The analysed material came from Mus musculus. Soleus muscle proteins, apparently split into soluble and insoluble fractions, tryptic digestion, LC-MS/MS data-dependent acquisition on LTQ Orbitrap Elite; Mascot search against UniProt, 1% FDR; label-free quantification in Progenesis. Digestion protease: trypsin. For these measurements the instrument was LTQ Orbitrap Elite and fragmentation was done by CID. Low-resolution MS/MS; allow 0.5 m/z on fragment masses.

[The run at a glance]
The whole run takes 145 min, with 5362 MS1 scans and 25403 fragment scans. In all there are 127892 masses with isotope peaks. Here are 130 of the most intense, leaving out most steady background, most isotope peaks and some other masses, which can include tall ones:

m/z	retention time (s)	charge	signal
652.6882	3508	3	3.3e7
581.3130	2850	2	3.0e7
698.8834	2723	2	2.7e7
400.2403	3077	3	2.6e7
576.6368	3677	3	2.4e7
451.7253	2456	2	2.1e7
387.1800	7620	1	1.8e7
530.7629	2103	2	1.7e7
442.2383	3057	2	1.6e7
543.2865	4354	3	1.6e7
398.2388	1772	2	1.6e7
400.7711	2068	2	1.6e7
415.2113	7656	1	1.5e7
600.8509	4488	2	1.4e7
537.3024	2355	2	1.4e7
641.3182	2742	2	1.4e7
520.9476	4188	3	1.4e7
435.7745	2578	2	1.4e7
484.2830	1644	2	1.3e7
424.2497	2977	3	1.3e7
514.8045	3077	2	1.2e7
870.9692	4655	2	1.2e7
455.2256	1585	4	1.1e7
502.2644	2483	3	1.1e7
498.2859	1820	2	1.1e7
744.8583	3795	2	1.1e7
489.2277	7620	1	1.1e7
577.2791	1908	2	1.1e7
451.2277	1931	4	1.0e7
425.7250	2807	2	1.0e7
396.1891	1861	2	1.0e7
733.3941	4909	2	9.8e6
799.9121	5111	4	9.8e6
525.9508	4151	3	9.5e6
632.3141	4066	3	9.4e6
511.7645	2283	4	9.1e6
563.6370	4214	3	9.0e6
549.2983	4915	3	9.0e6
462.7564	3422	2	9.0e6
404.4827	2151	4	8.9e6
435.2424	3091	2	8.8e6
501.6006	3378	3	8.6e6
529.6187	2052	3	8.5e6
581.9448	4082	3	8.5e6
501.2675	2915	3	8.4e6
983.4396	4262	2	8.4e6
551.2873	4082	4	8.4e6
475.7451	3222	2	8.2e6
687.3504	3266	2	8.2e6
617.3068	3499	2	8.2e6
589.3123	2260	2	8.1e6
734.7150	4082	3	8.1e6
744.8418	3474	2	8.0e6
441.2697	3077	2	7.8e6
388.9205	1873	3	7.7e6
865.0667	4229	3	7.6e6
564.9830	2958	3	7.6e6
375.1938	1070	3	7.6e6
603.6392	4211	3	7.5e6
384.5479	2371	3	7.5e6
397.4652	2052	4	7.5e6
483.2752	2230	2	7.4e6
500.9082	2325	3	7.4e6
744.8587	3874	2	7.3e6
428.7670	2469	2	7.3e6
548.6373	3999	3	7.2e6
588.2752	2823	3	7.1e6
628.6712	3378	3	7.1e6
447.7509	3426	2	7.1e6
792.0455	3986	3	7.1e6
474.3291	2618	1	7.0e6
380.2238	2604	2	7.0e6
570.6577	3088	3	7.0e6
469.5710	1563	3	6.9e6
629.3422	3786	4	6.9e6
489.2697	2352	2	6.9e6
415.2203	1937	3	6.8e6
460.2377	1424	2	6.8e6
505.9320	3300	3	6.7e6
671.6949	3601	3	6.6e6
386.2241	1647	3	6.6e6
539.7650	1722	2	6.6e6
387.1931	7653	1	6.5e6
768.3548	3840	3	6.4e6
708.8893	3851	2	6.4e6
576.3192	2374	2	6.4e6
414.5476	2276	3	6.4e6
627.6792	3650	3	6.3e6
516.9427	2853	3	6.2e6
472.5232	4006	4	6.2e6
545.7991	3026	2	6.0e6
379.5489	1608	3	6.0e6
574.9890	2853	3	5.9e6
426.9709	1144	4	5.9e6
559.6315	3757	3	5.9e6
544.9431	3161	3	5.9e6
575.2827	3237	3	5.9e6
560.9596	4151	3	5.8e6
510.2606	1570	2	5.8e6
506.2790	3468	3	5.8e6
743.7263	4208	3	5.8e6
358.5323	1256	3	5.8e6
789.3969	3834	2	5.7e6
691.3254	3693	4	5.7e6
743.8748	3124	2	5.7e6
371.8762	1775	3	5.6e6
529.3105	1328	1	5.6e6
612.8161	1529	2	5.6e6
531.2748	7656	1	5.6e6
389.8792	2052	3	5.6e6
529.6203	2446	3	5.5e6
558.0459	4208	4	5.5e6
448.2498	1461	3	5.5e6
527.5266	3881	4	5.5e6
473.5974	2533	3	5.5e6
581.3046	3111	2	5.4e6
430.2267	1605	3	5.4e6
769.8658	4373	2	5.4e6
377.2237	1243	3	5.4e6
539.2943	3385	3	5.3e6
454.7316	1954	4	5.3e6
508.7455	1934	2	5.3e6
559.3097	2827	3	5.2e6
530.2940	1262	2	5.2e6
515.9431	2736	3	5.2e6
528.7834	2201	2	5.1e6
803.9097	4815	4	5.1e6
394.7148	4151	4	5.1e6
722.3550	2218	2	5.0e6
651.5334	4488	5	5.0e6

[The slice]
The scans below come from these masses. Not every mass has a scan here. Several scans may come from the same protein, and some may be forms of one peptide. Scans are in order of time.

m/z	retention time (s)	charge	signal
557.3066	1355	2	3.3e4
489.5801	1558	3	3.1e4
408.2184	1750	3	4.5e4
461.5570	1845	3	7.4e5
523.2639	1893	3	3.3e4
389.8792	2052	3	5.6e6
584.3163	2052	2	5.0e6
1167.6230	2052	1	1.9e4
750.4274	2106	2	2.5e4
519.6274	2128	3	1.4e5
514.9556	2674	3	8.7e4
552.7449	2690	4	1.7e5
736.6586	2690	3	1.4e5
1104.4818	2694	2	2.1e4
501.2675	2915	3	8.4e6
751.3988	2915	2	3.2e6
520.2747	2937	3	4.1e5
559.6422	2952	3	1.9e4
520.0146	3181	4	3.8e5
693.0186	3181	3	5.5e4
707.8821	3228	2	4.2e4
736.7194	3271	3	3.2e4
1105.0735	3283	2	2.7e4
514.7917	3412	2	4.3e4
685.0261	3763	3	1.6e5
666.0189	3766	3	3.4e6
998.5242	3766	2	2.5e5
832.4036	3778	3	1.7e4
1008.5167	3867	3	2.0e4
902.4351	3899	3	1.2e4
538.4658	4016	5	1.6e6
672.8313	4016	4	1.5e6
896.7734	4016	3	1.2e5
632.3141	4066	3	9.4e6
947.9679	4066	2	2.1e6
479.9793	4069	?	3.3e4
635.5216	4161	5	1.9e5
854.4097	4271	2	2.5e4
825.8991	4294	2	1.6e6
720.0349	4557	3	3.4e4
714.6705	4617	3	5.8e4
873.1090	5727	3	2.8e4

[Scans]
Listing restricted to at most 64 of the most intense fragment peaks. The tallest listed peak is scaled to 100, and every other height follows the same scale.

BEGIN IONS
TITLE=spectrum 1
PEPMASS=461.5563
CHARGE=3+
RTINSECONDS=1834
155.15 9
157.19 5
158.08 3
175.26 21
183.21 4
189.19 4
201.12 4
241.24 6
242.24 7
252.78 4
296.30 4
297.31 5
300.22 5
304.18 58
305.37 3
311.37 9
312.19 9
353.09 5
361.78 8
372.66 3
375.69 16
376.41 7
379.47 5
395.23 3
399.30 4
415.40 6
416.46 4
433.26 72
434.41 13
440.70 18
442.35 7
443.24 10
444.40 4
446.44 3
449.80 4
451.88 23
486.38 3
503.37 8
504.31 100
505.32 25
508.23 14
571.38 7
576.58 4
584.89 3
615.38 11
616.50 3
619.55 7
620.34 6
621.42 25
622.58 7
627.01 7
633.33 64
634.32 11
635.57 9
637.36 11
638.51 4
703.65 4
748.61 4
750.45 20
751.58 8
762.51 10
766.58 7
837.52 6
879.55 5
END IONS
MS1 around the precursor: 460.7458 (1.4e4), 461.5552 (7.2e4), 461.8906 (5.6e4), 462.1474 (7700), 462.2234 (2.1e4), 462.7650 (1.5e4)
What it could be:
1) IQHELEEAEER - tentative
2) LQHELEEAEER - tentative
Mass alone cannot separate the I and L versions.
Protein: Myosin-2 (Myh2, G3UW82) (or a close relative)
Matched peaks for the leading candidate: y1 at 175.26 | y2 at 304.18 | y3 at 433.26 | y4 at 504.31 | y5 at 633.33 | y6 at 762.51 | y9^2 at 571.38 | y10^2 at 635.57 | b2 at 242.24 | b4 at 508.23 | b5 at 621.42 | b5^2 at 311.37 | b6 at 750.45 | b6^2 at 375.69 | b7 at 879.55 | b7^2 at 440.70 | y1-H2O at 157.19 | y4-H2O at 486.38 | y5-H2O at 615.38 | y3+i at 434.41 | y4+i at 505.32 | y5-H2O+i at 616.50 | b5+i at 622.58 | y5+i at 634.32 | b6+i at 751.58

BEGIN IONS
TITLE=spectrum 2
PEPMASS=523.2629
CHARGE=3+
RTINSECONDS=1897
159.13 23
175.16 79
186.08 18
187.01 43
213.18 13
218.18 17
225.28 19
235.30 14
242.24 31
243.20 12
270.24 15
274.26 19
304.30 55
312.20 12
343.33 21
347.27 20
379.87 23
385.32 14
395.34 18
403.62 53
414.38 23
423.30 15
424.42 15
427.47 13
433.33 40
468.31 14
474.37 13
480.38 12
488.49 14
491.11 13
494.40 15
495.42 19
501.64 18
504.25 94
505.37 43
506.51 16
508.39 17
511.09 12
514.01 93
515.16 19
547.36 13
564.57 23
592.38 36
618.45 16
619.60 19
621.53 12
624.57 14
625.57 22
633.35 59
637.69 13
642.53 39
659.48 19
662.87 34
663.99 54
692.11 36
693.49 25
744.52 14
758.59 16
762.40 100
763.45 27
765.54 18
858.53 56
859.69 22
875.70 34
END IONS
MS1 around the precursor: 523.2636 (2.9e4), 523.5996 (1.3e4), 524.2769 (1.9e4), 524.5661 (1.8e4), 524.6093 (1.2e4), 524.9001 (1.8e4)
What it could be:
1) (+57.02)-KIQHELEEAEER - tentative
2) K(+57.02)IQHELEEAEER - speculative
The site of the modification is ambiguous.
Protein: Myosin-2 (Myh2, G3UW82) (or a close relative), if the peptide is right
Matched peaks for the leading candidate: y1 at 175.16 | y2 at 304.30 | y3 at 433.33 | y4 at 504.25 | y5 at 633.35 | y6 at 762.40 | y11^2 at 692.11 | b3 at 427.47 | b5 at 693.49 | b5^2 at 347.27 | b6^2 at 403.62 | b7^2 at 468.31 | y4+i at 505.37 | y6+i at 763.45

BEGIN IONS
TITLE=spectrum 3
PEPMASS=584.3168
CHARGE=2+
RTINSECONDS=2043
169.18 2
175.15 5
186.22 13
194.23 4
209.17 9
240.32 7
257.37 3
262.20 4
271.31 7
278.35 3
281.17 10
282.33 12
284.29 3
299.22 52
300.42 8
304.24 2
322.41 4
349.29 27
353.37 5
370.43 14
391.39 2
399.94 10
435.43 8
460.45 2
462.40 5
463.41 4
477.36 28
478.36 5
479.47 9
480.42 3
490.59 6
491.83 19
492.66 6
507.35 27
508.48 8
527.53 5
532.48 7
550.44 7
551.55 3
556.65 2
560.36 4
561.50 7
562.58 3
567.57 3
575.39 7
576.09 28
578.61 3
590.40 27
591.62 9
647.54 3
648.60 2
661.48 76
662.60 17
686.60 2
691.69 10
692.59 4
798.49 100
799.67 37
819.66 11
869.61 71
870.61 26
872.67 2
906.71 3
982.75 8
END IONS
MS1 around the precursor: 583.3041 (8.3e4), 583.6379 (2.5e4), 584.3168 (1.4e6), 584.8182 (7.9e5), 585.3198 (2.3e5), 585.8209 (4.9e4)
What it could be:
1) NALAHALQSSR - firm
Protein: Myosin-2 (Myh2, G3UW82) (or a close relative)
Matched peaks: y1 at 175.15 | y2 at 262.20 | y3 at 349.29 | y4 at 477.36 | y5 at 590.40 | y6 at 661.48 | y7 at 798.49 | y7^2 at 399.94 | y8 at 869.61 | y8^2 at 435.43 | y9 at 982.75 | y9^2 at 491.83 | y10^2 at 527.53 | b2 at 186.22 | b3 at 299.22 | b4 at 370.43 | b5 at 507.35 | b8 at 819.66 | b9 at 906.71 | b2-NH3 at 169.18 | b3-NH3 at 282.33 | b4-NH3 at 353.37 | b6-H2O at 560.36 | a3 at 271.31 | a6 at 550.44 | prec-H2O^2 at 575.39 | y4+i at 478.36 | b5+i at 508.48 | y6+i at 662.60 | y7+i at 799.67 | y8+i at 870.61

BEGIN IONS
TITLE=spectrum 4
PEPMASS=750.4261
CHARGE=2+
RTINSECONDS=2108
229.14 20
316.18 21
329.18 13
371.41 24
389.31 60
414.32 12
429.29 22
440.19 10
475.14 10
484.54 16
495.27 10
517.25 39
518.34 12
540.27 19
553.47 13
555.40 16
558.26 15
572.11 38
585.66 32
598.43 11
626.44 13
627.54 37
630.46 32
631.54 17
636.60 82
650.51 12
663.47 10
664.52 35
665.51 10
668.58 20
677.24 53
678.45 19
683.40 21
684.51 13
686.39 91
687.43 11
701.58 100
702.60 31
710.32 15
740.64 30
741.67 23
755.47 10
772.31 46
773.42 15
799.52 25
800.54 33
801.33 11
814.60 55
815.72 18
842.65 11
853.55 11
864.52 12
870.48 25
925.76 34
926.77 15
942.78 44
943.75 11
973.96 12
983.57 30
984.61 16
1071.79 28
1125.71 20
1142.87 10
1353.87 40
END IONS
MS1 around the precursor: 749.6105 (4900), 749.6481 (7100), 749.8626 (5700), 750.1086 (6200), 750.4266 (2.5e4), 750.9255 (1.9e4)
What it could be:
1) LDEAEQLALKGGKK - tentative
2) LDEAEQIALKGGKK - tentative
Mass alone cannot separate the I and L versions.
Protein: Myosin-2 (Myh2, G3UW82) (or a close relative)
Matched peaks for the leading candidate: y4 at 389.31 | y5 at 517.25 | y6 at 630.46 | y7 at 701.58 | y8 at 814.60 | y9 at 942.78 | y10 at 1071.79 | y11 at 1142.87 | y11^2 at 572.11 | y12^2 at 636.60 | b2 at 229.14 | b4 at 429.29 | b5 at 558.26 | b6 at 686.39 | b7 at 799.52 | b8 at 870.48 | b9 at 983.57 | b13 at 1353.87 | y11-NH3 at 1125.71 | b5-H2O at 540.27 | b8-NH3 at 853.55 | y5+i at 518.34 | y6+i at 631.54 | b6+i at 687.43 | y7+i at 702.60 | y8+i at 815.72 | y9+i at 943.75 | b9+i at 984.61

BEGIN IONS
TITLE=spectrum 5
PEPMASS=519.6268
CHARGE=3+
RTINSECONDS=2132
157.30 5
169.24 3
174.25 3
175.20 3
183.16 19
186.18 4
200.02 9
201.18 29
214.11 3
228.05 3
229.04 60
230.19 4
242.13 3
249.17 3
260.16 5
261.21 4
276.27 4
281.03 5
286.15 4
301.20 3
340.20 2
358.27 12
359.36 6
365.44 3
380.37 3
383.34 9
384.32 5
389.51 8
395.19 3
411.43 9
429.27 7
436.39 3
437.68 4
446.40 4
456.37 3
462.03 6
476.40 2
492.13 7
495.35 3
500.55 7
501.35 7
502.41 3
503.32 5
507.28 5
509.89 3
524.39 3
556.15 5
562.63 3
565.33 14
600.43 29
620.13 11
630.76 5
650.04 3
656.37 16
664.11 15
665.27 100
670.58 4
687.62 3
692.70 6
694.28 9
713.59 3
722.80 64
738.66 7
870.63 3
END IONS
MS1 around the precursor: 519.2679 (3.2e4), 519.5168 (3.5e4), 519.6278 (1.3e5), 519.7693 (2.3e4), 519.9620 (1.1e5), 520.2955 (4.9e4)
What it could be:
1) LDEAEQLALKGGK(+57.02)K - speculative
2) LDEAEQIALKGGK(+57.02)K - speculative
3) LDEAEQLALK(+57.02)GGKK - speculative
Protein: Myosin-2 (Myh2, G3UW82) (or a close relative), if the peptide is right
Matched peaks for the leading candidate: y4 at 446.40 | y6 at 687.62 | y9^2 at 500.55 | y10^2 at 565.33 | y11^2 at 600.43 | y12^2 at 665.27 | y13^2 at 722.80 | b2 at 229.04 | b3 at 358.27 | b8 at 870.63 | b4-H2O at 411.43 | a2 at 201.18 | y12-H2O^2 or y12-NH3^2 at 656.37

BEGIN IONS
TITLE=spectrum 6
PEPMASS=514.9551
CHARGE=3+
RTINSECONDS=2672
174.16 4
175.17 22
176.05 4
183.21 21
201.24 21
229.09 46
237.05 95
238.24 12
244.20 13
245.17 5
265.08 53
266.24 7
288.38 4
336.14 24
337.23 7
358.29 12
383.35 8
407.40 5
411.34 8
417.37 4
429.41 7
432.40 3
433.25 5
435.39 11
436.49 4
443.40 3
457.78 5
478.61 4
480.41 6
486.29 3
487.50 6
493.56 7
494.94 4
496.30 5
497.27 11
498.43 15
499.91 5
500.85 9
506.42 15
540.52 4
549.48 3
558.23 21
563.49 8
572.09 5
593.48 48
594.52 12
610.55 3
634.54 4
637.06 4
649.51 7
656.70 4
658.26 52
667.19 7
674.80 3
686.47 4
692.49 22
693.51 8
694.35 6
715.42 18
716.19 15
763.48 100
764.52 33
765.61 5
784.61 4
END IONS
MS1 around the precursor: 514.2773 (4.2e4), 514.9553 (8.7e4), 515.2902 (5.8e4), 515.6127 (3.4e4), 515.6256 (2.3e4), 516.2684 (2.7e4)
What it could be:
1) LDEAEQLALKGGK(+43.01)K - tentative
2) LDEAEQLALK(+43.01)GGKK - speculative
3) LDEAEQIALK(+43.01)GGKK - speculative
Protein: Myosin-2 (Myh2, G3UW82) (or a close relative)
Matched peaks for the leading candidate: y4 at 432.40 | y11^2 at 593.48 | y12^2 at 658.26 | y13^2 at 715.42 | b2 at 229.09 | b5 at 558.23 | a2 at 201.24 | b3 or y3-NH3 at 358.29

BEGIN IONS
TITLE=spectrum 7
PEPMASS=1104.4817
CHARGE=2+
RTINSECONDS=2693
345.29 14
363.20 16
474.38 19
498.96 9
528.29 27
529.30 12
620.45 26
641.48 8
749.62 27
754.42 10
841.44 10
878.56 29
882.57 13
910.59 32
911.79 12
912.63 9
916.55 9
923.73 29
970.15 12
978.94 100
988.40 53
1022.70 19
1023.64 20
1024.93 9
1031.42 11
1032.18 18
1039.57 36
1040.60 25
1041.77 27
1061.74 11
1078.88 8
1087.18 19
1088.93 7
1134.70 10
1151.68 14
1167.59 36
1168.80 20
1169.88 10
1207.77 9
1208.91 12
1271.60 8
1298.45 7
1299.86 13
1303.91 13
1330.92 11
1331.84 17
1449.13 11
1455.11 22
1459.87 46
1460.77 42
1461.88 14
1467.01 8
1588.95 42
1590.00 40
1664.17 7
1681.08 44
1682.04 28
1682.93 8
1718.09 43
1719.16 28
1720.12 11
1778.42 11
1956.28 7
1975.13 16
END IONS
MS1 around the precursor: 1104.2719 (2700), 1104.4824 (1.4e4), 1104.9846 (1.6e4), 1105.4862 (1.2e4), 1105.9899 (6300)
What it could be:
1) HDC(+57.02)DLLREQYEEEQESK - firm
Protein: Myosin-2 (Myh2, G3UW82)
Matched peaks: y3 at 363.20 | y5 at 620.45 | y6 at 749.62 | y7 at 878.56 | y8 at 1041.77 | y13 at 1681.08 | y15 at 1956.28 | b4 at 528.29 | b5 at 641.48 | b6 at 754.42 | b7 at 910.59 | b8 at 1039.57 | b9 at 1167.59 | b10 at 1330.92 | b11 at 1459.87 | b12 at 1588.95 | b13 at 1718.09 | b14^2 at 923.73 | b15 at 1975.13 | b15^2 at 988.40 | y3-H2O at 345.29 | y4-NH3 at 474.38 | y8-H2O at 1023.64 | y9-H2O at 1151.68 | y13-NH3 at 1664.17 | b8-NH3 at 1022.70 | a7 at 882.57 | b4+i at 529.30 | b8+i at 1040.60 | b11+i at 1460.77 | b12+i at 1590.00 | y13+i at 1682.04 | b13+i at 1719.16

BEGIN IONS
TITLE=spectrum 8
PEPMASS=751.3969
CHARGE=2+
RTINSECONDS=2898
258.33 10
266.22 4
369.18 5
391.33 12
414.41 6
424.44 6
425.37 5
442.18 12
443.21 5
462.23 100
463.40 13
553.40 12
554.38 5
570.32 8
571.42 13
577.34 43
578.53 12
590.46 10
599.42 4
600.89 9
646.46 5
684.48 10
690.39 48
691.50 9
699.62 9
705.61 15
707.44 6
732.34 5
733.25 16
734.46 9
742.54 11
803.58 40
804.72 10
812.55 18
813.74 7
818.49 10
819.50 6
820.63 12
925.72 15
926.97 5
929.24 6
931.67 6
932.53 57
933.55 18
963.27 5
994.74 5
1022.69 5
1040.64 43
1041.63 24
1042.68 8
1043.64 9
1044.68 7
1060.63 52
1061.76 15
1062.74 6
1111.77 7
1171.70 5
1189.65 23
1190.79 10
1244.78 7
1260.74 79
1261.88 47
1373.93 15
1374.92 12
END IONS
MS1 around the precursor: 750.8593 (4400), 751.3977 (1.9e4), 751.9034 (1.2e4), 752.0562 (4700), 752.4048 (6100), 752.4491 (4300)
What it could be:
1) KIAEQELLDASER - firm
Protein: Myosin-2 (Myh2, G3UW82) (or a close relative)
Matched peaks: y3 at 391.33 | y4 at 462.23 | y5 at 577.34 | y6 at 690.39 | y7 at 803.58 | y8 at 932.53 | y9 at 1060.63 | y10 at 1189.65 | y11 at 1260.74 | y12 at 1373.93 | b5 at 570.32 | b7 at 812.55 | b8 at 925.72 | b9 at 1040.64 | b10 at 1111.77 | y9-NH3 at 1043.64 | y10-H2O at 1171.70 | b4-H2O at 424.44 | b5-NH3 at 553.40 | b9-H2O at 1022.69 | a4 at 414.41 | prec-H2O^2 at 742.54 | y4+i at 463.40 | b5-NH3+i at 554.38 | y5+i at 578.53 | y6+i at 691.50 | y7+i at 804.72 | b7+i at 813.74 | y8+i at 933.55 | b9+i at 1041.63 | y9-NH3+i at 1044.68 | y9+i at 1061.76 | y10+i at 1190.79 | y11+i at 1261.88 | y12+i at 1374.92

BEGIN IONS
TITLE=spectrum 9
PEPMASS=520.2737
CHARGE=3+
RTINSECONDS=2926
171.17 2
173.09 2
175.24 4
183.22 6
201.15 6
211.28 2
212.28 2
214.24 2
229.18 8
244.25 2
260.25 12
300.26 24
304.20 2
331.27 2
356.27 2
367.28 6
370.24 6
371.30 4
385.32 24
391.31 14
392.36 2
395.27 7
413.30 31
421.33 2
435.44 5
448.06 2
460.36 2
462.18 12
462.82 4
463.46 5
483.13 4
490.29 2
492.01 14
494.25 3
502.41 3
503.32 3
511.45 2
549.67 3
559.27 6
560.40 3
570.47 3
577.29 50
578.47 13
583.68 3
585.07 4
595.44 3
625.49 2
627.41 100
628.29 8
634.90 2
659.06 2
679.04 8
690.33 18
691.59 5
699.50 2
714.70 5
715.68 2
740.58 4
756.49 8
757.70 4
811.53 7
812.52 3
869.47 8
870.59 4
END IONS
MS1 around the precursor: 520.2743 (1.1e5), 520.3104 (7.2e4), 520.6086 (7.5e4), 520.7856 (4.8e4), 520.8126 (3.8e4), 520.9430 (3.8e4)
Relative to scan 8, the neutral mass is about 57.02 Da heavier. Recurring here: that scan's y3, y4, y5 and y6. Shifted by that mass: scan 8's b5 to 627.41, b7 to 869.47.
What it could be:
1) (+57.02)-KIAEQELLDASER - tentative
2) K(+57.02)IAEQELLDASER - speculative
The site of the modification is ambiguous.
Protein: Myosin-2 (Myh2, G3UW82) (or a close relative), if the peptide is right
Matched peaks for the leading candidate: y1 at 175.24 | y2 at 304.20 | y3 at 391.31 | y4 at 462.18 | y5 at 577.29 | y6 at 690.33 | y10^2 at 595.44 | b3 at 370.24 | b5 at 627.41 | b6 at 756.49 | b7 at 869.47 | b8^2 at 492.01 | y5-H2O at 559.27 | y3+i at 392.36 | y5-H2O+i at 560.40 | y5+i at 578.47 | b7+i at 870.59

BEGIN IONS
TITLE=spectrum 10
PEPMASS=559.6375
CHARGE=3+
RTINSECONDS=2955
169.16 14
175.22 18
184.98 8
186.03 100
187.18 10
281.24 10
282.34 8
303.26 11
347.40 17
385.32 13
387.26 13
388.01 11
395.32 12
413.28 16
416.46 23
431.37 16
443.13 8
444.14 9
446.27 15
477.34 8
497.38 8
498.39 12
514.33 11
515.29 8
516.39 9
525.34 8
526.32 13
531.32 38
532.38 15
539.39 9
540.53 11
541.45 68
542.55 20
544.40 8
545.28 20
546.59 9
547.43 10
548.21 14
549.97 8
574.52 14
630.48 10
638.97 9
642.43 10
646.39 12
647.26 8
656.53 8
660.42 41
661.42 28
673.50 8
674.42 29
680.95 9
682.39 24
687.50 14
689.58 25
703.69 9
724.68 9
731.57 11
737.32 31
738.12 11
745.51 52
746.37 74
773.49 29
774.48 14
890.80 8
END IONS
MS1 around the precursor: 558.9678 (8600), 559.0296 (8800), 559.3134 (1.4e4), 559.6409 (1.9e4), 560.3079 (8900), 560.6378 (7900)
What it could be:
1) GKQAFTQ(+0.98)QIEELKR - tentative
2) GKQAFTQQ(+0.98)IEELKR - tentative
The site of the modification is ambiguous.
Protein: Myosin-2 (Myh2, G3UW82) (or a close relative)
Matched peaks for the leading candidate: y1 at 175.22 | y2 at 303.26 | y3 at 416.46 | y4 at 545.28 | y5 at 674.42 | y11^2 at 682.39 | y12^2 at 746.37 | b2 at 186.03 | b4 at 385.32 | b2-NH3 at 169.16

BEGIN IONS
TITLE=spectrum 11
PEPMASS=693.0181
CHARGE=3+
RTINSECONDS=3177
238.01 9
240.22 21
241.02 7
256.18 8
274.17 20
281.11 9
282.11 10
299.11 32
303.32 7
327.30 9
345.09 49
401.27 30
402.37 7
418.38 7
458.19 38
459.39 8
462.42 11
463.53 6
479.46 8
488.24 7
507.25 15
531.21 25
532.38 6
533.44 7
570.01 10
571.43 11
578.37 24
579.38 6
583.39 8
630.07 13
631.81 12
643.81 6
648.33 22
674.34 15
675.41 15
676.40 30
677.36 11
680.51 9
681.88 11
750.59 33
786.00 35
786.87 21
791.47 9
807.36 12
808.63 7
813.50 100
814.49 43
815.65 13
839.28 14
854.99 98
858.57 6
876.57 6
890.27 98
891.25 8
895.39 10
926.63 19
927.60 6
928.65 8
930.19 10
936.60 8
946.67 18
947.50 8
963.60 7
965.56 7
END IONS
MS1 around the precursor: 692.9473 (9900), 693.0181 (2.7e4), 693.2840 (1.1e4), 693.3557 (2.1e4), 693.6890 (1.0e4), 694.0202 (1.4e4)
Relative to scan 3, the neutral mass is about 909.41 Da heavier. Recurring here: that scan's b3 and b5. Moved by the same mass, divided by the ion's charge: scan 3's y8^2 to 890.27 (y15^2 here), y9^2 to 946.67 (y16^2 here).
What it could be:
1) NALAHALQSSRHDC(+57.02)DLLR - firm
Protein: Myosin-2 (Myh2, G3UW82) (or a close relative)
Matched peaks: y3 at 401.27 | y5 at 676.40 | y10^2 at 630.07 | y12^2 at 750.59 | y13^2 at 786.00 | y14^3 at 570.01 | y15^2 at 890.27 | y16^2 at 946.67 | b3 at 299.11 | b5 at 507.25 | b6 at 578.37 | b12^2 at 643.81 | b16^2 at 895.39 | b3-H2O at 281.11 | b3-NH3 at 282.11 | b7-NH3 at 674.34 | b10-H2O^2 at 488.24 | y6 or a8 at 791.47 | y3+i at 402.37 | b6+i at 579.38 | y5+i at 677.36

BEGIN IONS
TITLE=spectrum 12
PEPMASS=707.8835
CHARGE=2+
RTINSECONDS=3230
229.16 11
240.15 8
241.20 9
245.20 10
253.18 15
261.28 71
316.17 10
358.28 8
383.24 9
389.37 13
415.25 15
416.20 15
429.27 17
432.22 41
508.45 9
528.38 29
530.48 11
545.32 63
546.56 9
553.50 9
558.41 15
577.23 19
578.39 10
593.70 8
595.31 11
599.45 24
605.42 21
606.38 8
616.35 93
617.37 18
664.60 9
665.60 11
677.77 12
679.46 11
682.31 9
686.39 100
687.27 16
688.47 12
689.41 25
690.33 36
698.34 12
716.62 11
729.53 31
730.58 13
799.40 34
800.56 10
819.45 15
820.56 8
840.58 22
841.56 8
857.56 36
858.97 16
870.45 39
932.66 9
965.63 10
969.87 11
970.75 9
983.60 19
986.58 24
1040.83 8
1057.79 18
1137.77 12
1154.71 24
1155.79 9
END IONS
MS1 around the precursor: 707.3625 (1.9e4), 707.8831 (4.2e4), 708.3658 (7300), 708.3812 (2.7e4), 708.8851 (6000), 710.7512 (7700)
What it could be:
1) LDEAEQLALK(+43.01)GGK - tentative
2) LDEAEQIALK(+43.01)GGK - tentative
Mass alone cannot separate the I and L versions.
Protein: Myosin-2 (Myh2, G3UW82) (or a close relative)
Matched peaks for the leading candidate: y3 at 261.28 | y4 at 432.22 | y5 at 545.32 | y6 at 616.35 | y7 at 729.53 | y8 at 857.56 | y9 at 986.58 | y10 at 1057.79 | b2 at 229.16 | b3 at 358.28 | b4 at 429.27 | b5 at 558.41 | b6 at 686.39 | b7 at 799.40 | b8 at 870.45 | b9 at 983.60 | b10 at 1154.71 | y4-NH3 at 415.25 | y5-NH3 at 528.38 | y6-NH3 at 599.45 | y8-NH3 at 840.58 | b9-H2O at 965.63 | y6+i at 617.37 | b6+i at 687.27 | y7+i at 730.58 | b7+i at 800.56 | y8-NH3+i at 841.56 | b10+i at 1155.79

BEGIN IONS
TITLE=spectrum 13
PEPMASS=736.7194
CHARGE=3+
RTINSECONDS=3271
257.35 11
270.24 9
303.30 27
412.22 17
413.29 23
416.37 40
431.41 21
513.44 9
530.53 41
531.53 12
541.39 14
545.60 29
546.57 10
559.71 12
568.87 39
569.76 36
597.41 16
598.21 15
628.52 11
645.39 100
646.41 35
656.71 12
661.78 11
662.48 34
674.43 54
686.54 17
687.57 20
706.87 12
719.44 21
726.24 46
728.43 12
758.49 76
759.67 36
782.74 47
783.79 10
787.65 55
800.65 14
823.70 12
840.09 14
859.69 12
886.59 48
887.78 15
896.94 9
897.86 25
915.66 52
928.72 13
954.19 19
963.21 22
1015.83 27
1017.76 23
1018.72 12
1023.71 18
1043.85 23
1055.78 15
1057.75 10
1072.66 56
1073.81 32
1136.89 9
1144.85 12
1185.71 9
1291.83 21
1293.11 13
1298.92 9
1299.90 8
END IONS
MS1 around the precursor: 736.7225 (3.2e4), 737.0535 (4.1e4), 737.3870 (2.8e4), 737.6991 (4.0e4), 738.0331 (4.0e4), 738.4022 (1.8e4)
What it could be:
1) (+57.02)-KKHADSVAELGEQIDNLQR - tentative
2) KK(+57.02)HADSVAELGEQIDNLQR - speculative
3) KKH(+57.02)ADSVAELGEQIDNLQR - speculative
4) K(+57.02)KHADSVAELGEQIDNLQR - speculative
The site of the modification is ambiguous.
Protein: Myosin-2 (Myh2, G3UW82) (or a close relative), if the peptide is right
Matched peaks for the leading candidate: y2 at 303.30 | y3 at 416.37 | y4 at 530.53 | y5 at 645.39 | y6 at 758.49 | y7 at 886.59 | y9 at 1072.66 | y10 at 1185.71 | b9 at 1023.71 | b10^2 at 568.87 | b11^2 at 597.41 | b13^2 at 726.24 | b14^2 at 782.74 | b15^2 at 840.09 | b16^2 at 896.94 | b18^2 at 1017.76 | y4+i at 531.53 | y5+i at 646.41 | y6+i at 759.67 | y7+i at 887.78 | y9+i at 1073.81

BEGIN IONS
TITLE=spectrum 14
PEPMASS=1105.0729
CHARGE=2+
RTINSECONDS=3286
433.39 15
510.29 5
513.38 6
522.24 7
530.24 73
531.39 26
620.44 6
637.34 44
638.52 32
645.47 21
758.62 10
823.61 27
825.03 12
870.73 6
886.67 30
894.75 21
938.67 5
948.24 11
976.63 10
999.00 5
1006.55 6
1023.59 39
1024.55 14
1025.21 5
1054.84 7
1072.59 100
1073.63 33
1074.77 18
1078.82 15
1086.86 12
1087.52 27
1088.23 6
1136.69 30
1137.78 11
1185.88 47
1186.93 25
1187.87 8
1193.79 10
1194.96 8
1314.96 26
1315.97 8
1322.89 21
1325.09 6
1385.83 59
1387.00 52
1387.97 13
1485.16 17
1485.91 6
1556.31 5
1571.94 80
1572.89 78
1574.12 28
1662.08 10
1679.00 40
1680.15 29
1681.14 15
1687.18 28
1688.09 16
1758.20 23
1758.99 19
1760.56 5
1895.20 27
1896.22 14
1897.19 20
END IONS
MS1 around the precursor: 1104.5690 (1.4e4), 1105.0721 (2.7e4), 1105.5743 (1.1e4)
What it could be:
1) KK(+58.01)HADSVAELGEQIDNLQR - speculative
2) K(+58.01)KHADSVAELGEQIDNLQR - speculative
The site of the modification is ambiguous.
Protein: Myosin-2 (Myh2, G3UW82) (or a close relative), if the peptide is right
Matched peaks for the leading candidate: y4 at 530.24 | y5 at 645.47 | y6 at 758.62 | y7 at 886.67 | y9 at 1072.59 | y10 at 1185.88 | y11 at 1314.96 | y12 at 1385.83 | y13 at 1485.16 | y14 at 1571.94 | y15 at 1687.18 | y16 at 1758.20 | y17 at 1895.20 | y17^2 at 948.24 | y4-NH3 at 513.38 | y9-H2O at 1054.84 | y16-H2O^2 at 870.73 | b5-H2O at 620.44 | b9-H2O at 1006.55 | b15-H2O at 1662.08 | y4+i at 531.39 | y9+i at 1073.63 | y10+i at 1186.93 | y11+i at 1315.97 | y12+i at 1387.00 | y14+i at 1572.89 | y15+i at 1688.09 | y17+i at 1896.22

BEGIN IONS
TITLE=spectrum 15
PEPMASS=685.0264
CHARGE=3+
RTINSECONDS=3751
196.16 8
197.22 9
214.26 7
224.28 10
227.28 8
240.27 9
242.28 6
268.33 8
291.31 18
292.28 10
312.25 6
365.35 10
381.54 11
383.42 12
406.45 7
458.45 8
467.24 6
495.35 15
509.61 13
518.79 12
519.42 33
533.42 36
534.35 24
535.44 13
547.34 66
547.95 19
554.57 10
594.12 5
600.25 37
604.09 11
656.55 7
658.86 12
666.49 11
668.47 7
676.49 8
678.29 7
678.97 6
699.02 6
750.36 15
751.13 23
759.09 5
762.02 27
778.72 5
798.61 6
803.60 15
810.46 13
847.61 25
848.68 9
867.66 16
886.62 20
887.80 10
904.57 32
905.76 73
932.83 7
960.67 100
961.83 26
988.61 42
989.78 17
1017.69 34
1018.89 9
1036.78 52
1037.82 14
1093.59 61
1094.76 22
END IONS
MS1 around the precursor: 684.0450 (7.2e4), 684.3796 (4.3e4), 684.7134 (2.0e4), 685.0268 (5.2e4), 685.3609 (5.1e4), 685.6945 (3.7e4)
What it could be:
1) YKVLNASAIPEGQYIDSK(+57.02) - speculative
2) YKVLNASAIPEGQYID(+57.02)SK - speculative
The site of the modification is ambiguous.
Protein: Myosin-2 (Myh2, G3UW82), if the peptide is right
Matched peaks for the leading candidate: y2 at 291.31 | y3 at 406.45 | y4 at 519.42 | y6 at 810.46 | y7 at 867.66 | y9 at 1093.59 | y9^2 at 547.34 | y10^2 at 604.09 | b3^2 at 196.16 | b8 at 847.61 | b9 at 960.67 | b11^2 at 594.12 | b14-H2O^2 at 759.09 | b8+i at 848.68 | b9+i at 961.83 | y9+i at 1094.76

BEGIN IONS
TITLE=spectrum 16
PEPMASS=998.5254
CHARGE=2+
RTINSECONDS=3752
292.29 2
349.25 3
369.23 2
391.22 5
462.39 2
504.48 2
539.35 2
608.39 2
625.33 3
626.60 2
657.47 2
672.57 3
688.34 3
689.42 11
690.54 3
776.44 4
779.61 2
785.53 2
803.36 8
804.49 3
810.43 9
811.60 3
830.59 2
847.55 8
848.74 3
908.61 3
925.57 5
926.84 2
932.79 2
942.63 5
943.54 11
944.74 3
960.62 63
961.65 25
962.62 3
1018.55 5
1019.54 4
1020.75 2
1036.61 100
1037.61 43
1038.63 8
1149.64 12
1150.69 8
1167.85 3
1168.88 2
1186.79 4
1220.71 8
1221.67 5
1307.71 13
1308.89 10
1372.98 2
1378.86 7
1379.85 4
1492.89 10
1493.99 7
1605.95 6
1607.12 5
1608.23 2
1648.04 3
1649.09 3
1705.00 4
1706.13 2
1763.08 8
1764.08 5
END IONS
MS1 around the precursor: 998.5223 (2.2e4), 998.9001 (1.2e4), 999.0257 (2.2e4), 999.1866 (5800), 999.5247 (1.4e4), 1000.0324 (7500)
What it could be:
1) YKVLNASAIPEGQYIDSK - firm
Protein: Myosin-2 (Myh2, G3UW82)
Matched peaks: y3 at 349.25 | y4 at 462.39 | y5 at 625.33 | y7 at 810.43 | y9 at 1036.61 | y10 at 1149.64 | y11 at 1220.71 | y12 at 1307.71 | y13 at 1378.86 | y14 at 1492.89 | y15 at 1605.95 | y15^2 at 803.36 | y16 at 1705.00 | b2 at 292.29 | b3 at 391.22 | b4 at 504.48 | b6 at 689.42 | b7 at 776.44 | b8 at 847.55 | b9 at 960.62 | b11 at 1186.79 | b15 at 1648.04 | b16 at 1763.08 | b17^2 at 925.57 | y5-NH3 at 608.39 | y9-H2O at 1018.55 | b6-NH3 at 672.57 | b8-NH3 at 830.59 | b9-H2O at 942.63 | b9-NH3 at 943.54 | b6+i at 690.54 | y7+i at 811.60 | b8+i at 848.74 | b9+i at 961.65 | y9+i at 1037.61 | y10+i at 1150.69 | y11+i at 1221.67 | y12+i at 1308.89 | y13+i at 1379.85 | y14+i at 1493.99 | y15+i at 1607.12 | b15+i at 1649.09 | y16+i at 1706.13 | b16+i at 1764.08

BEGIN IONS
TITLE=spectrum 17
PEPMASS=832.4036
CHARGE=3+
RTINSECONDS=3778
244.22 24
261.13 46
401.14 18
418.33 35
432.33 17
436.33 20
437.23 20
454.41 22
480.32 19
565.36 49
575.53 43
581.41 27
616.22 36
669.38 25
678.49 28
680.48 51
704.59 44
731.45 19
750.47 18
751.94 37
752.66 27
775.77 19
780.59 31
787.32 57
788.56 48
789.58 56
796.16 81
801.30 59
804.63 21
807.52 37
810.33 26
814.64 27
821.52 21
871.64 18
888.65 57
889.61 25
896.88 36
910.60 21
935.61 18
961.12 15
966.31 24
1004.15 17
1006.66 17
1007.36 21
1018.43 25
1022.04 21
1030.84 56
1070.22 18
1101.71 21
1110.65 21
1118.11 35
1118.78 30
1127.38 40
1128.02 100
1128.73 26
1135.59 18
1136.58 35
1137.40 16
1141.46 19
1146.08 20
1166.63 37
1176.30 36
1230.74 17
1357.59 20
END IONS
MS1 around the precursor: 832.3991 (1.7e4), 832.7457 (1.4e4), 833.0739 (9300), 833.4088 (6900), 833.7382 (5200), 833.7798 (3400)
What it could be:
1) (+57.02)-IQHELEEAEERADIAESQVNK - tentative
2) IQH(+57.02)ELEEAEERADIAESQVNK - speculative
3) LQH(+57.02)ELEEAEERADIAESQVNK - speculative
Protein: Myosin-2 (Myh2, G3UW82) (or a close relative)
Matched peaks for the leading candidate: y2 at 261.13 | y5 at 575.53 | y6 at 704.59 | y8 at 888.65 | y11 at 1230.74 | y11^2 at 616.22 | y12^2 at 680.48 | y14^2 at 780.59 | y17^2 at 966.31 | y18^2 at 1030.84 | b3 at 436.33 | b4 at 565.36 | b5 at 678.49 | b6 at 807.52 | b9 at 1136.58 | b13^2 at 804.63 | b15^2 at 896.88 | b16^2 at 961.12 | b19^2 at 1118.11 | y2-NH3 at 244.22 | y8-NH3 at 871.64 | b3-H2O at 418.33 | b6-H2O at 789.58 | y8+i at 889.61 | b9+i at 1137.40

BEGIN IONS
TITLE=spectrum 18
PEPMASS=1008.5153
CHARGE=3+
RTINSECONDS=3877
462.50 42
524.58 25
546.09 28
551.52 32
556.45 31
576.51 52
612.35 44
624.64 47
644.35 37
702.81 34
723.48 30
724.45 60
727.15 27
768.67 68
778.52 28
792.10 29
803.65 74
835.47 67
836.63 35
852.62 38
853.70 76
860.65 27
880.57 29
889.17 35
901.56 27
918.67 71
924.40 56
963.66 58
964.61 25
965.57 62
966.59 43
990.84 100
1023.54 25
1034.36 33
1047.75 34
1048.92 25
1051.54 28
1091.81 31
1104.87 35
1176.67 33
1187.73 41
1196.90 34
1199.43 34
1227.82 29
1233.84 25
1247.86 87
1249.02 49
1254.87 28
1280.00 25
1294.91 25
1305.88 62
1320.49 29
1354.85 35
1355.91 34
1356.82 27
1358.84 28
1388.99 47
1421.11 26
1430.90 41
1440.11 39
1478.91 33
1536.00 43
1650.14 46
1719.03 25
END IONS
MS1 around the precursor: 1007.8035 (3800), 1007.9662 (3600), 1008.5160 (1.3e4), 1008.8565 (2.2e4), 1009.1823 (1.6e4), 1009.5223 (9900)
What it could be:
1) (+57.02)-KALQEAHQQTLDDLQAEEDKVNTLTK - tentative
2) KALQEAH(+57.02)QQTLDDLQAEEDKVNTLTK - speculative
The site of the modification is ambiguous.
Protein: Myosin-2 (Myh2, G3UW82) (or a close relative), if the peptide is right
Matched peaks for the leading candidate: y4 at 462.50 | y5 at 576.51 | y7 at 803.65 | y8 at 918.67 | y9 at 1047.75 | y9^2 at 524.58 | y10 at 1176.67 | y11 at 1247.86 | y11^2 at 624.64 | y15 at 1719.03 | y21^2 at 1199.43 | b7 at 835.47 | b8 at 963.66 | b9 at 1091.81 | b11 at 1305.88 | b13 at 1536.00 | b13^2 at 768.67 | b15^2 at 889.17 | b24^2 at 1388.99 | y8-NH3 at 901.56 | y12-NH3 at 1358.84 | y22-H2O^2 at 1254.87 | b7+i at 836.63 | b8+i at 964.61 | y9+i at 1048.92 | y11+i at 1249.02

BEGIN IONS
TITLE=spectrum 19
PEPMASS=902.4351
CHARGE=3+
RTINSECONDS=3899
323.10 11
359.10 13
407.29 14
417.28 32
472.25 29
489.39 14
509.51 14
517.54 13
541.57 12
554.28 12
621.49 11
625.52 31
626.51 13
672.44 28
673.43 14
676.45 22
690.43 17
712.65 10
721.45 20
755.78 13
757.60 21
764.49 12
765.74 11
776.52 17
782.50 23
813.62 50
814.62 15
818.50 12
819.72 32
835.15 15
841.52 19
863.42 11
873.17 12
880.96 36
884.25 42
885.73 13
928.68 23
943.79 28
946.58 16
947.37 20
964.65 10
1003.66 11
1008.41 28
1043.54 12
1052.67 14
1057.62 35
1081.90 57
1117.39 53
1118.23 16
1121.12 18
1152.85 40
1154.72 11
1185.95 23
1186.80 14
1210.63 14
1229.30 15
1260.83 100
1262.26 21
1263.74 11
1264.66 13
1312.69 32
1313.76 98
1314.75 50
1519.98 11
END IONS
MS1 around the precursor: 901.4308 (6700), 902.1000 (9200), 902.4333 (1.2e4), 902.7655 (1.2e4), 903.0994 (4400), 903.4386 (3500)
What it could be:
1) AITDAAM(+15.99)MAEELKKEQ(+0.98)DTSAHLER - fair
2) AITDAAM(+15.99)MAEELKKEQDTSAHLER isolated at M+1 - speculative
Either deamidation, or the instrument picked a heavier isotope.
Protein: Myosin-2 (Myh2, G3UW82) (or a close relative)
Matched peaks for the leading candidate: y3 at 417.28 | y4 at 554.28 | y5 at 625.52 | y6 at 712.65 | y7 at 813.62 | y7^2 at 407.29 | y8 at 928.68 | y9 at 1057.62 | y18^2 at 1081.90 | y19^2 at 1117.39 | y20^2 at 1152.85 | y21^2 at 1210.63 | y22^3 at 841.52 | b5 at 472.25 | b7 at 690.43 | b12 at 1263.74 | b14 at 1519.98 | b17^2 at 947.37 | b7-H2O at 672.44 | y5+i at 626.51 | b7-H2O+i at 673.43 | y7+i at 814.62

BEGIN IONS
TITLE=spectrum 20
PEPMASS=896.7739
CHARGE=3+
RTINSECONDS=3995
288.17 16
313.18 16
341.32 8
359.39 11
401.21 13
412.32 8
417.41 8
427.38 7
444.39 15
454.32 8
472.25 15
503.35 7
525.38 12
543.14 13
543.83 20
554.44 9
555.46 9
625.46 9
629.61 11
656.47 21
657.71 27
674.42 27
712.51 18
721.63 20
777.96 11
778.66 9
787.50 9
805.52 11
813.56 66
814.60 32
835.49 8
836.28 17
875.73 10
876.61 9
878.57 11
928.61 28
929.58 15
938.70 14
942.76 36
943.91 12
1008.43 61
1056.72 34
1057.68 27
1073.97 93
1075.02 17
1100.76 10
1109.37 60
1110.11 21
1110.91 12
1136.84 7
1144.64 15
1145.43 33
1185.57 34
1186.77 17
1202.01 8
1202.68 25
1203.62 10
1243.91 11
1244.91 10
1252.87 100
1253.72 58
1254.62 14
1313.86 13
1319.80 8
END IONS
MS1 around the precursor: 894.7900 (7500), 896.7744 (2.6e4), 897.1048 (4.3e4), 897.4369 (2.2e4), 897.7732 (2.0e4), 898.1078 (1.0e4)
What it could be:
1) AITDAAMMAEELKKEQDTSAHLER - firm
Protein: Myosin-2 (Myh2, G3UW82) (or a close relative)
Matched peaks: y3 at 417.41 | y4 at 554.44 | y5 at 625.46 | y6 at 712.51 | y7 at 813.56 | y8 at 928.61 | y9 at 1056.72 | y10 at 1185.57 | y11 at 1313.86 | y12^2 at 721.63 | y13^2 at 777.96 | y16^2 at 942.76 | y17^2 at 1008.43 | y18^2 at 1073.97 | y19^2 at 1109.37 | y20^2 at 1144.64 | y22^2 at 1252.87 | y22^3 at 835.49 | b4 at 401.21 | b5 at 472.25 | b7 at 674.42 | b8 at 805.52 | b10^2 at 503.35 | b17^2 at 938.70 | b21^2 at 1136.84 | b5-H2O at 454.32 | b6-H2O at 525.38 | b7-H2O at 656.47 | b8-H2O at 787.50 | a5 at 444.39 | y7+i at 814.60 | y8+i at 929.58 | y9+i at 1057.68 | y10+i at 1186.77

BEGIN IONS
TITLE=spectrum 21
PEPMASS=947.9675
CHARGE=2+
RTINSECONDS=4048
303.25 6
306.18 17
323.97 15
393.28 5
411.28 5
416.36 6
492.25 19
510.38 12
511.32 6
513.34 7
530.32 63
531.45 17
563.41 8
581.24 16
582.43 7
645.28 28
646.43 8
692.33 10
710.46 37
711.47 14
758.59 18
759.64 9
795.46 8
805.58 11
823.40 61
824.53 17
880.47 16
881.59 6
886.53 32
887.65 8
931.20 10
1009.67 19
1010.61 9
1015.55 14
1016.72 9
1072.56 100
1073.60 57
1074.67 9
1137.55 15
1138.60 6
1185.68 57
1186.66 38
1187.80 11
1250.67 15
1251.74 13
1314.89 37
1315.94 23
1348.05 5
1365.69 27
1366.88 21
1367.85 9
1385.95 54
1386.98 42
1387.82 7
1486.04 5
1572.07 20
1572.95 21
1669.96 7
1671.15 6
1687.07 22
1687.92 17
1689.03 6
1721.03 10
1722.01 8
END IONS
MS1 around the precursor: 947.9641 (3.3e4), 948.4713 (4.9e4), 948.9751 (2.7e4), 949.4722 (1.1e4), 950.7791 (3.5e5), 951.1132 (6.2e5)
What it could be:
1) HADSVAELGEQIDNLQR - firm
Protein: Myosin-2 (Myh2, G3UW82) (or a close relative)
Matched peaks: y2 at 303.25 | y3 at 416.36 | y4 at 530.32 | y5 at 645.28 | y6 at 758.59 | y7 at 886.53 | y8 at 1015.55 | y9 at 1072.56 | y10 at 1185.68 | y11 at 1314.89 | y12 at 1385.95 | y14 at 1572.07 | y15 at 1687.07 | b4 at 411.28 | b5 at 510.38 | b6 at 581.24 | b7 at 710.46 | b8 at 823.40 | b9 at 880.47 | b10 at 1009.67 | b11 at 1137.55 | b12 at 1250.67 | b13 at 1365.69 | b16 at 1721.03 | y4-NH3 at 513.34 | y15-NH3 at 1669.96 | b3-H2O at 306.18 | b4-H2O at 393.28 | b5-H2O at 492.25 | b6-H2O at 563.41 | b7-H2O at 692.33 | b8-H2O at 805.58 | a8 at 795.46 | y4+i at 531.45 | b6+i at 582.43 | y5+i at 646.43 | b7+i at 711.47 | y6+i at 759.64 | b8+i at 824.53 | b9+i at 881.59 | y7+i at 887.65 | b10+i at 1010.61 | y8+i at 1016.72 | y9+i at 1073.60 | b11+i at 1138.60 | y10+i at 1186.66 | b12+i at 1251.74 | y11+i at 1315.94 | b13+i at 1366.88 | y12+i at 1386.98 | y14+i at 1572.95 | y15-NH3+i at 1671.15 | y15+i at 1687.92 | b16+i at 1722.01

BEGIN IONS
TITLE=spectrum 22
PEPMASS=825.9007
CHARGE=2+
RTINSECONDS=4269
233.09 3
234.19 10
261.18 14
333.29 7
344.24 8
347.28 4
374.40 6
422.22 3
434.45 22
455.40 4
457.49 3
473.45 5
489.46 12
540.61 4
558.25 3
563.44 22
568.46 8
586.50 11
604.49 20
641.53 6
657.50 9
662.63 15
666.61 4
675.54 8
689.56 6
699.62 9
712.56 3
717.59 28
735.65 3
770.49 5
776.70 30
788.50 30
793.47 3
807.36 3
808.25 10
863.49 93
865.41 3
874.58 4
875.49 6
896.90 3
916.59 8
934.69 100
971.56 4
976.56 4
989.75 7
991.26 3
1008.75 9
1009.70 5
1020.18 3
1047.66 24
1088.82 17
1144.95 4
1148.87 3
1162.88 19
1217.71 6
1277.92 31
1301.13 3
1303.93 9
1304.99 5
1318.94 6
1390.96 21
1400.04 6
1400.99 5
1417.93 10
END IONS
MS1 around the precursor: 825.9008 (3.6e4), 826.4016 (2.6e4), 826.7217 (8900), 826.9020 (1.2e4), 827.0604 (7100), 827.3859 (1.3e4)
What it could be:
1) MEIDDLASNVETVSK - firm
Protein: Myosin-2 (Myh2, G3UW82)
Matched peaks: y2 at 234.19 | y4 at 434.45 | y5 at 563.44 | y6 at 662.63 | y7 at 776.70 | y8 at 863.49 | y9 at 934.69 | y10 at 1047.66 | y11 at 1162.88 | y12 at 1277.92 | y13 at 1390.96 | b2 at 261.18 | b3 at 374.40 | b4 at 489.46 | b5 at 604.49 | b6 at 717.59 | b7 at 788.50 | b8 at 875.49 | b9 at 989.75 | b10 at 1088.82 | b11 at 1217.71 | b12 at 1318.94 | b13 at 1417.93 | y11-H2O at 1144.95 | b5-H2O at 586.50 | b6-H2O at 699.62 | b7-H2O at 770.49 | b9-H2O at 971.56 | a6 at 689.56

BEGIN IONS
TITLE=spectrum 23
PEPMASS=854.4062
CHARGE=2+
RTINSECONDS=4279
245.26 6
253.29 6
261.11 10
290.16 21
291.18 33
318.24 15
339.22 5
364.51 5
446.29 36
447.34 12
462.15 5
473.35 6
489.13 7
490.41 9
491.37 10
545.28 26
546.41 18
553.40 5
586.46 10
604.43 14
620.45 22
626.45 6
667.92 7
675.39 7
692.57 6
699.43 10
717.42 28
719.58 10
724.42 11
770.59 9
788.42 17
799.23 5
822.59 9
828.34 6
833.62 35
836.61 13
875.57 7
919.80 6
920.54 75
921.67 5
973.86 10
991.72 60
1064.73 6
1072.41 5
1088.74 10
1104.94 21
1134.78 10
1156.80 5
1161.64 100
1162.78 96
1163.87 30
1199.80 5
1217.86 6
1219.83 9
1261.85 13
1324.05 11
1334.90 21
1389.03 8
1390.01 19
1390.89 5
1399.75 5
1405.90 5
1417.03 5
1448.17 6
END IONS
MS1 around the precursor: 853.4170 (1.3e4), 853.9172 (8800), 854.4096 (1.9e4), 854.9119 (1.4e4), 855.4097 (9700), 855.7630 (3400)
What it could be: no confident match

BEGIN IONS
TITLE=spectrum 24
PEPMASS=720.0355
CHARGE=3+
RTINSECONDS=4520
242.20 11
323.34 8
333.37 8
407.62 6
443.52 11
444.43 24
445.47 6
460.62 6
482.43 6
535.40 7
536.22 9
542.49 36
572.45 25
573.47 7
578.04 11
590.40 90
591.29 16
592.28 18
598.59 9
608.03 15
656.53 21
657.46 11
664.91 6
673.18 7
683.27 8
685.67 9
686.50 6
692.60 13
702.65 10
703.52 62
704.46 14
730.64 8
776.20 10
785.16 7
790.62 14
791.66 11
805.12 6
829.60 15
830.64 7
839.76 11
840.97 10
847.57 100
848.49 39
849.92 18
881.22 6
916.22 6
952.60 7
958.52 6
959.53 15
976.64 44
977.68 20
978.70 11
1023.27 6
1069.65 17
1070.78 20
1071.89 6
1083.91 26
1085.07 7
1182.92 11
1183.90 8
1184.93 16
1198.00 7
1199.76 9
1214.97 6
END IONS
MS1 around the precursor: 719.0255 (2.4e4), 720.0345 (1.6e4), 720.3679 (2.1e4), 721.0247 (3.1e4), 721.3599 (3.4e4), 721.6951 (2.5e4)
What it could be:
1) IKLEQQVDDLEGSLEQE(+57.02)K - tentative
2) IKLEQQVDDLEGSLEQEK(+57.02) - speculative
3) IKLEQQVDDLEGSLE(+57.02)QEK - speculative
The site of the modification is ambiguous.
Protein: Myosin-2 (Myh2, G3UW82) (or a close relative), if the peptide is right
Matched peaks for the leading candidate: y2 at 333.37 | y4 at 590.40 | y5 at 703.52 | y6 at 790.62 | y7 at 847.57 | y8 at 976.64 | y17^2 at 1023.27 | b7 at 839.76 | b9 at 1069.65 | b9^2 at 535.40 | b10^2 at 592.28 | b11^2 at 656.53 | b14^2 at 785.16 | b15^2 at 849.92 | y3-NH3 at 444.43 | y4-H2O at 572.45 | y8-H2O at 958.52 | b14-H2O^2 at 776.20 | y3-NH3+i at 445.47 | y4+i at 591.29 | y5+i at 704.46 | y7+i at 848.49 | y8+i at 977.68

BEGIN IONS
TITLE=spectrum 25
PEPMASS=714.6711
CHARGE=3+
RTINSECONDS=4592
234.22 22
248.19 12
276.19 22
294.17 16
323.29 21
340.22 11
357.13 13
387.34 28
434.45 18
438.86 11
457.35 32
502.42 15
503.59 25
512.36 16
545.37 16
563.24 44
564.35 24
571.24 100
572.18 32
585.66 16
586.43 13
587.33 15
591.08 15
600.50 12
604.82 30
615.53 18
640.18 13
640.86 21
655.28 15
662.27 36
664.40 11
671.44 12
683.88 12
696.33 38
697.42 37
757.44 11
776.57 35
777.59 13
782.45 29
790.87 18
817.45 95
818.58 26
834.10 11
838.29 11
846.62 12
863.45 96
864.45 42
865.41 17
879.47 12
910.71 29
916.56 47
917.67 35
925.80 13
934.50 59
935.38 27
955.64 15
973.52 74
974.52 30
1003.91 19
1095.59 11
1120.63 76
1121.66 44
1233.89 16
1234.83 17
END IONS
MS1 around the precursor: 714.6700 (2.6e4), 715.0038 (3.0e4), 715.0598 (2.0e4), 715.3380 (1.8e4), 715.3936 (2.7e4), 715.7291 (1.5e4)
Relative to scan 22, this peptide measures about 491.20 Da heavier. The peaks in common include that scan's y2, y4, y5, y6, y7, y8 and y9. Shifted by that mass: scan 22's b5 to 1095.59 (b9 here).
What it could be:
1) SEMKM(+15.99)EIDDLASNVETVSK - fair
2) SEM(+15.99)KMEIDDLASNVETVSK - speculative
The site of the modification is ambiguous.
Protein: Myosin-2 (Myh2, G3UW82)
Matched peaks for the leading candidate: y2 at 234.22 | y4 at 434.45 | y5 at 563.24 | y6 at 662.27 | y7 at 776.57 | y8 at 863.45 | y9 at 934.50 | y13^2 at 696.33 | y15^2 at 834.10 | b9 at 1095.59 | b10^2 at 604.82 | b11^2 at 640.18 | b12^2 at 683.88 | y5-H2O at 545.37 | y7+i at 777.59 | y8+i at 864.45 | y9+i at 935.38

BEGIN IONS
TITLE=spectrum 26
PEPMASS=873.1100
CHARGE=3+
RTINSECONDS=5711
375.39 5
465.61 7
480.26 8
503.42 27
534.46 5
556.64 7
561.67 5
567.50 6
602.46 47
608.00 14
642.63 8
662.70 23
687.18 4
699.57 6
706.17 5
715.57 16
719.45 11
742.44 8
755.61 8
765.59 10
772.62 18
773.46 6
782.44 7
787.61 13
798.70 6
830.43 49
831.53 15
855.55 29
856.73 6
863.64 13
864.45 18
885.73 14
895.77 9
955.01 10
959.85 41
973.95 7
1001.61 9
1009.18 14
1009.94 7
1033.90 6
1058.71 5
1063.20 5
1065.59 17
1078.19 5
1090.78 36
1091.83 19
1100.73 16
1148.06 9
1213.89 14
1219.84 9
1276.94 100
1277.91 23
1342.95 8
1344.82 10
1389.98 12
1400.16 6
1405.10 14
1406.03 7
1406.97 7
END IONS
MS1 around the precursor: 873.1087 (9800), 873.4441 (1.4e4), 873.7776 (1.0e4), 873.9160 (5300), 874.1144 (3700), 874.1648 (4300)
What it could be:
1) (+57.02)-KKLETDISQIQGEMEDIVQEAR - tentative
2) KK(+57.02)LETDISQIQGEMEDIVQEAR - speculative
3) K(+57.02)KLETDISQIQGEMEDIVQEAR - speculative
The site of the modification is ambiguous.
Protein: Myosin-2 (Myh2, G3UW82) (or a close relative), if the peptide is right
Matched peaks for the leading candidate: y3 at 375.39 | y4 at 503.42 | y5 at 602.46 | y6 at 715.57 | y8 at 959.85 | y9 at 1090.78 | y10 at 1219.84 | y11 at 1276.94 | b4 at 556.64 | b6 at 772.62 | b7 at 885.73 | b9 at 1100.73 | b10 at 1213.89 | b11-H2O^2 at 662.70 | b6-NH3 or b13-H2O^2 at 755.61 | b6+i at 773.46 | y9+i at 1091.83 | y11+i at 1277.91

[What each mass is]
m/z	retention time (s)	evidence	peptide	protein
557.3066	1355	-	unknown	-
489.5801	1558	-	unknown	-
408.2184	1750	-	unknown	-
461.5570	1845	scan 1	IQHELEEAEER (I or L uncertain)	Myh2 (or a close relative)
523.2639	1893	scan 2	(+57.02)-KIQHELEEAEER (uncertain)	Myh2 (or a close relative), if the peptide is right
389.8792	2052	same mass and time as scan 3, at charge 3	NALAHALQSSR	Myh2 (or a close relative)
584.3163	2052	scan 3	NALAHALQSSR	Myh2 (or a close relative)
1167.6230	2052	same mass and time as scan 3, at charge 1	NALAHALQSSR	Myh2 (or a close relative)
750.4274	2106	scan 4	LDEAEQLALKGGKK (I or L uncertain)	Myh2 (or a close relative)
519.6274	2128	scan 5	LDEAEQLALKGGK(+57.02)K (only a guess)	Myh2 (or a close relative), if the peptide is right
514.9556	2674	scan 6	LDEAEQLALKGGK(+43.01)K (site uncertain)	Myh2 (or a close relative)
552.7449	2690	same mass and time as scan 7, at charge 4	HDC(+57.02)DLLREQYEEEQESK	Myh2
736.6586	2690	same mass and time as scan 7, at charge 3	HDC(+57.02)DLLREQYEEEQESK	Myh2
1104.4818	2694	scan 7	HDC(+57.02)DLLREQYEEEQESK	Myh2
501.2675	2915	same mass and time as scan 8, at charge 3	KIAEQELLDASER	Myh2 (or a close relative)
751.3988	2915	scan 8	KIAEQELLDASER	Myh2 (or a close relative)
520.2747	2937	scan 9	(+57.02)-KIAEQELLDASER (uncertain)	Myh2 (or a close relative), if the peptide is right
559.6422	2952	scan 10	GKQAFTQ(+0.98)QIEELKR (site uncertain)	Myh2 (or a close relative)
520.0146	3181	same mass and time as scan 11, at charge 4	NALAHALQSSRHDC(+57.02)DLLR	Myh2 (or a close relative)
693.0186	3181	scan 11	NALAHALQSSRHDC(+57.02)DLLR	Myh2 (or a close relative)
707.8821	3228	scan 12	LDEAEQLALK(+43.01)GGK (I or L uncertain)	Myh2 (or a close relative)
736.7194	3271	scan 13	(+57.02)-KKHADSVAELGEQIDNLQR (only a guess)	Myh2 (or a close relative), if the peptide is right
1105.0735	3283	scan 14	KK(+58.01)HADSVAELGEQIDNLQR (only a guess)	Myh2 (or a close relative), if the peptide is right
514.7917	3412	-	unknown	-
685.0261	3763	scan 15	YKVLNASAIPEGQYIDSK(+57.02) (only a guess)	Myh2, if the peptide is right
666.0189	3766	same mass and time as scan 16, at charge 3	YKVLNASAIPEGQYIDSK	Myh2
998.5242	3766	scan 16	YKVLNASAIPEGQYIDSK	Myh2
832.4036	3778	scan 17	(+57.02)-IQHELEEAEERADIAESQVNK (site uncertain)	Myh2 (or a close relative)
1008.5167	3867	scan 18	(+57.02)-KALQEAHQQTLDDLQAEEDKVNTLTK (uncertain)	Myh2 (or a close relative), if the peptide is right
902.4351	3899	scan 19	AITDAAM(+15.99)MAEELKKEQ(+0.98)DTSAHLER (uncertain)	Myh2 (or a close relative)
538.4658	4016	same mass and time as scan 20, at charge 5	AITDAAMMAEELKKEQDTSAHLER	Myh2 (or a close relative)
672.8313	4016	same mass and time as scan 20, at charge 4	AITDAAMMAEELKKEQDTSAHLER	Myh2 (or a close relative)
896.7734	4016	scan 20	AITDAAMMAEELKKEQDTSAHLER	Myh2 (or a close relative)
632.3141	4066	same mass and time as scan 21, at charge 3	HADSVAELGEQIDNLQR	Myh2 (or a close relative)
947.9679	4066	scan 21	HADSVAELGEQIDNLQR	Myh2 (or a close relative)
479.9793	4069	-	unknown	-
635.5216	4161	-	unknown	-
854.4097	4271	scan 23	unknown	-
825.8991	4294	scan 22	MEIDDLASNVETVSK	Myh2
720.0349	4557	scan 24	IKLEQQVDDLEGSLEQE(+57.02)K (only a guess)	Myh2 (or a close relative), if the peptide is right
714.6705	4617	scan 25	SEMKM(+15.99)EIDDLASNVETVSK (site uncertain)	Myh2
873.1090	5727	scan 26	(+57.02)-KKLETDISQIQGEMEDIVQEAR (only a guess)	Myh2 (or a close relative), if the peptide is right

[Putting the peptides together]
- Scans 1, 3, 4, 6, 7, 8, 10, 11, 12, 16, 17, 19, 20, 21, 22 and 25: 14 peptides of Myosin-2 (Myh2, G3UW82). These scans cover residues 729-746, 1203-1219, 1229-1247, 1311-1324, 1334-1361, 1707-1719, 1765-1788, 1804-1817 and 1906-1926 of its 1942 residues. 10 of the peptides could also come from a close relative. Scans 2, 5, 9, 13, 14, 15, 18, 24 and 26 may belong here too.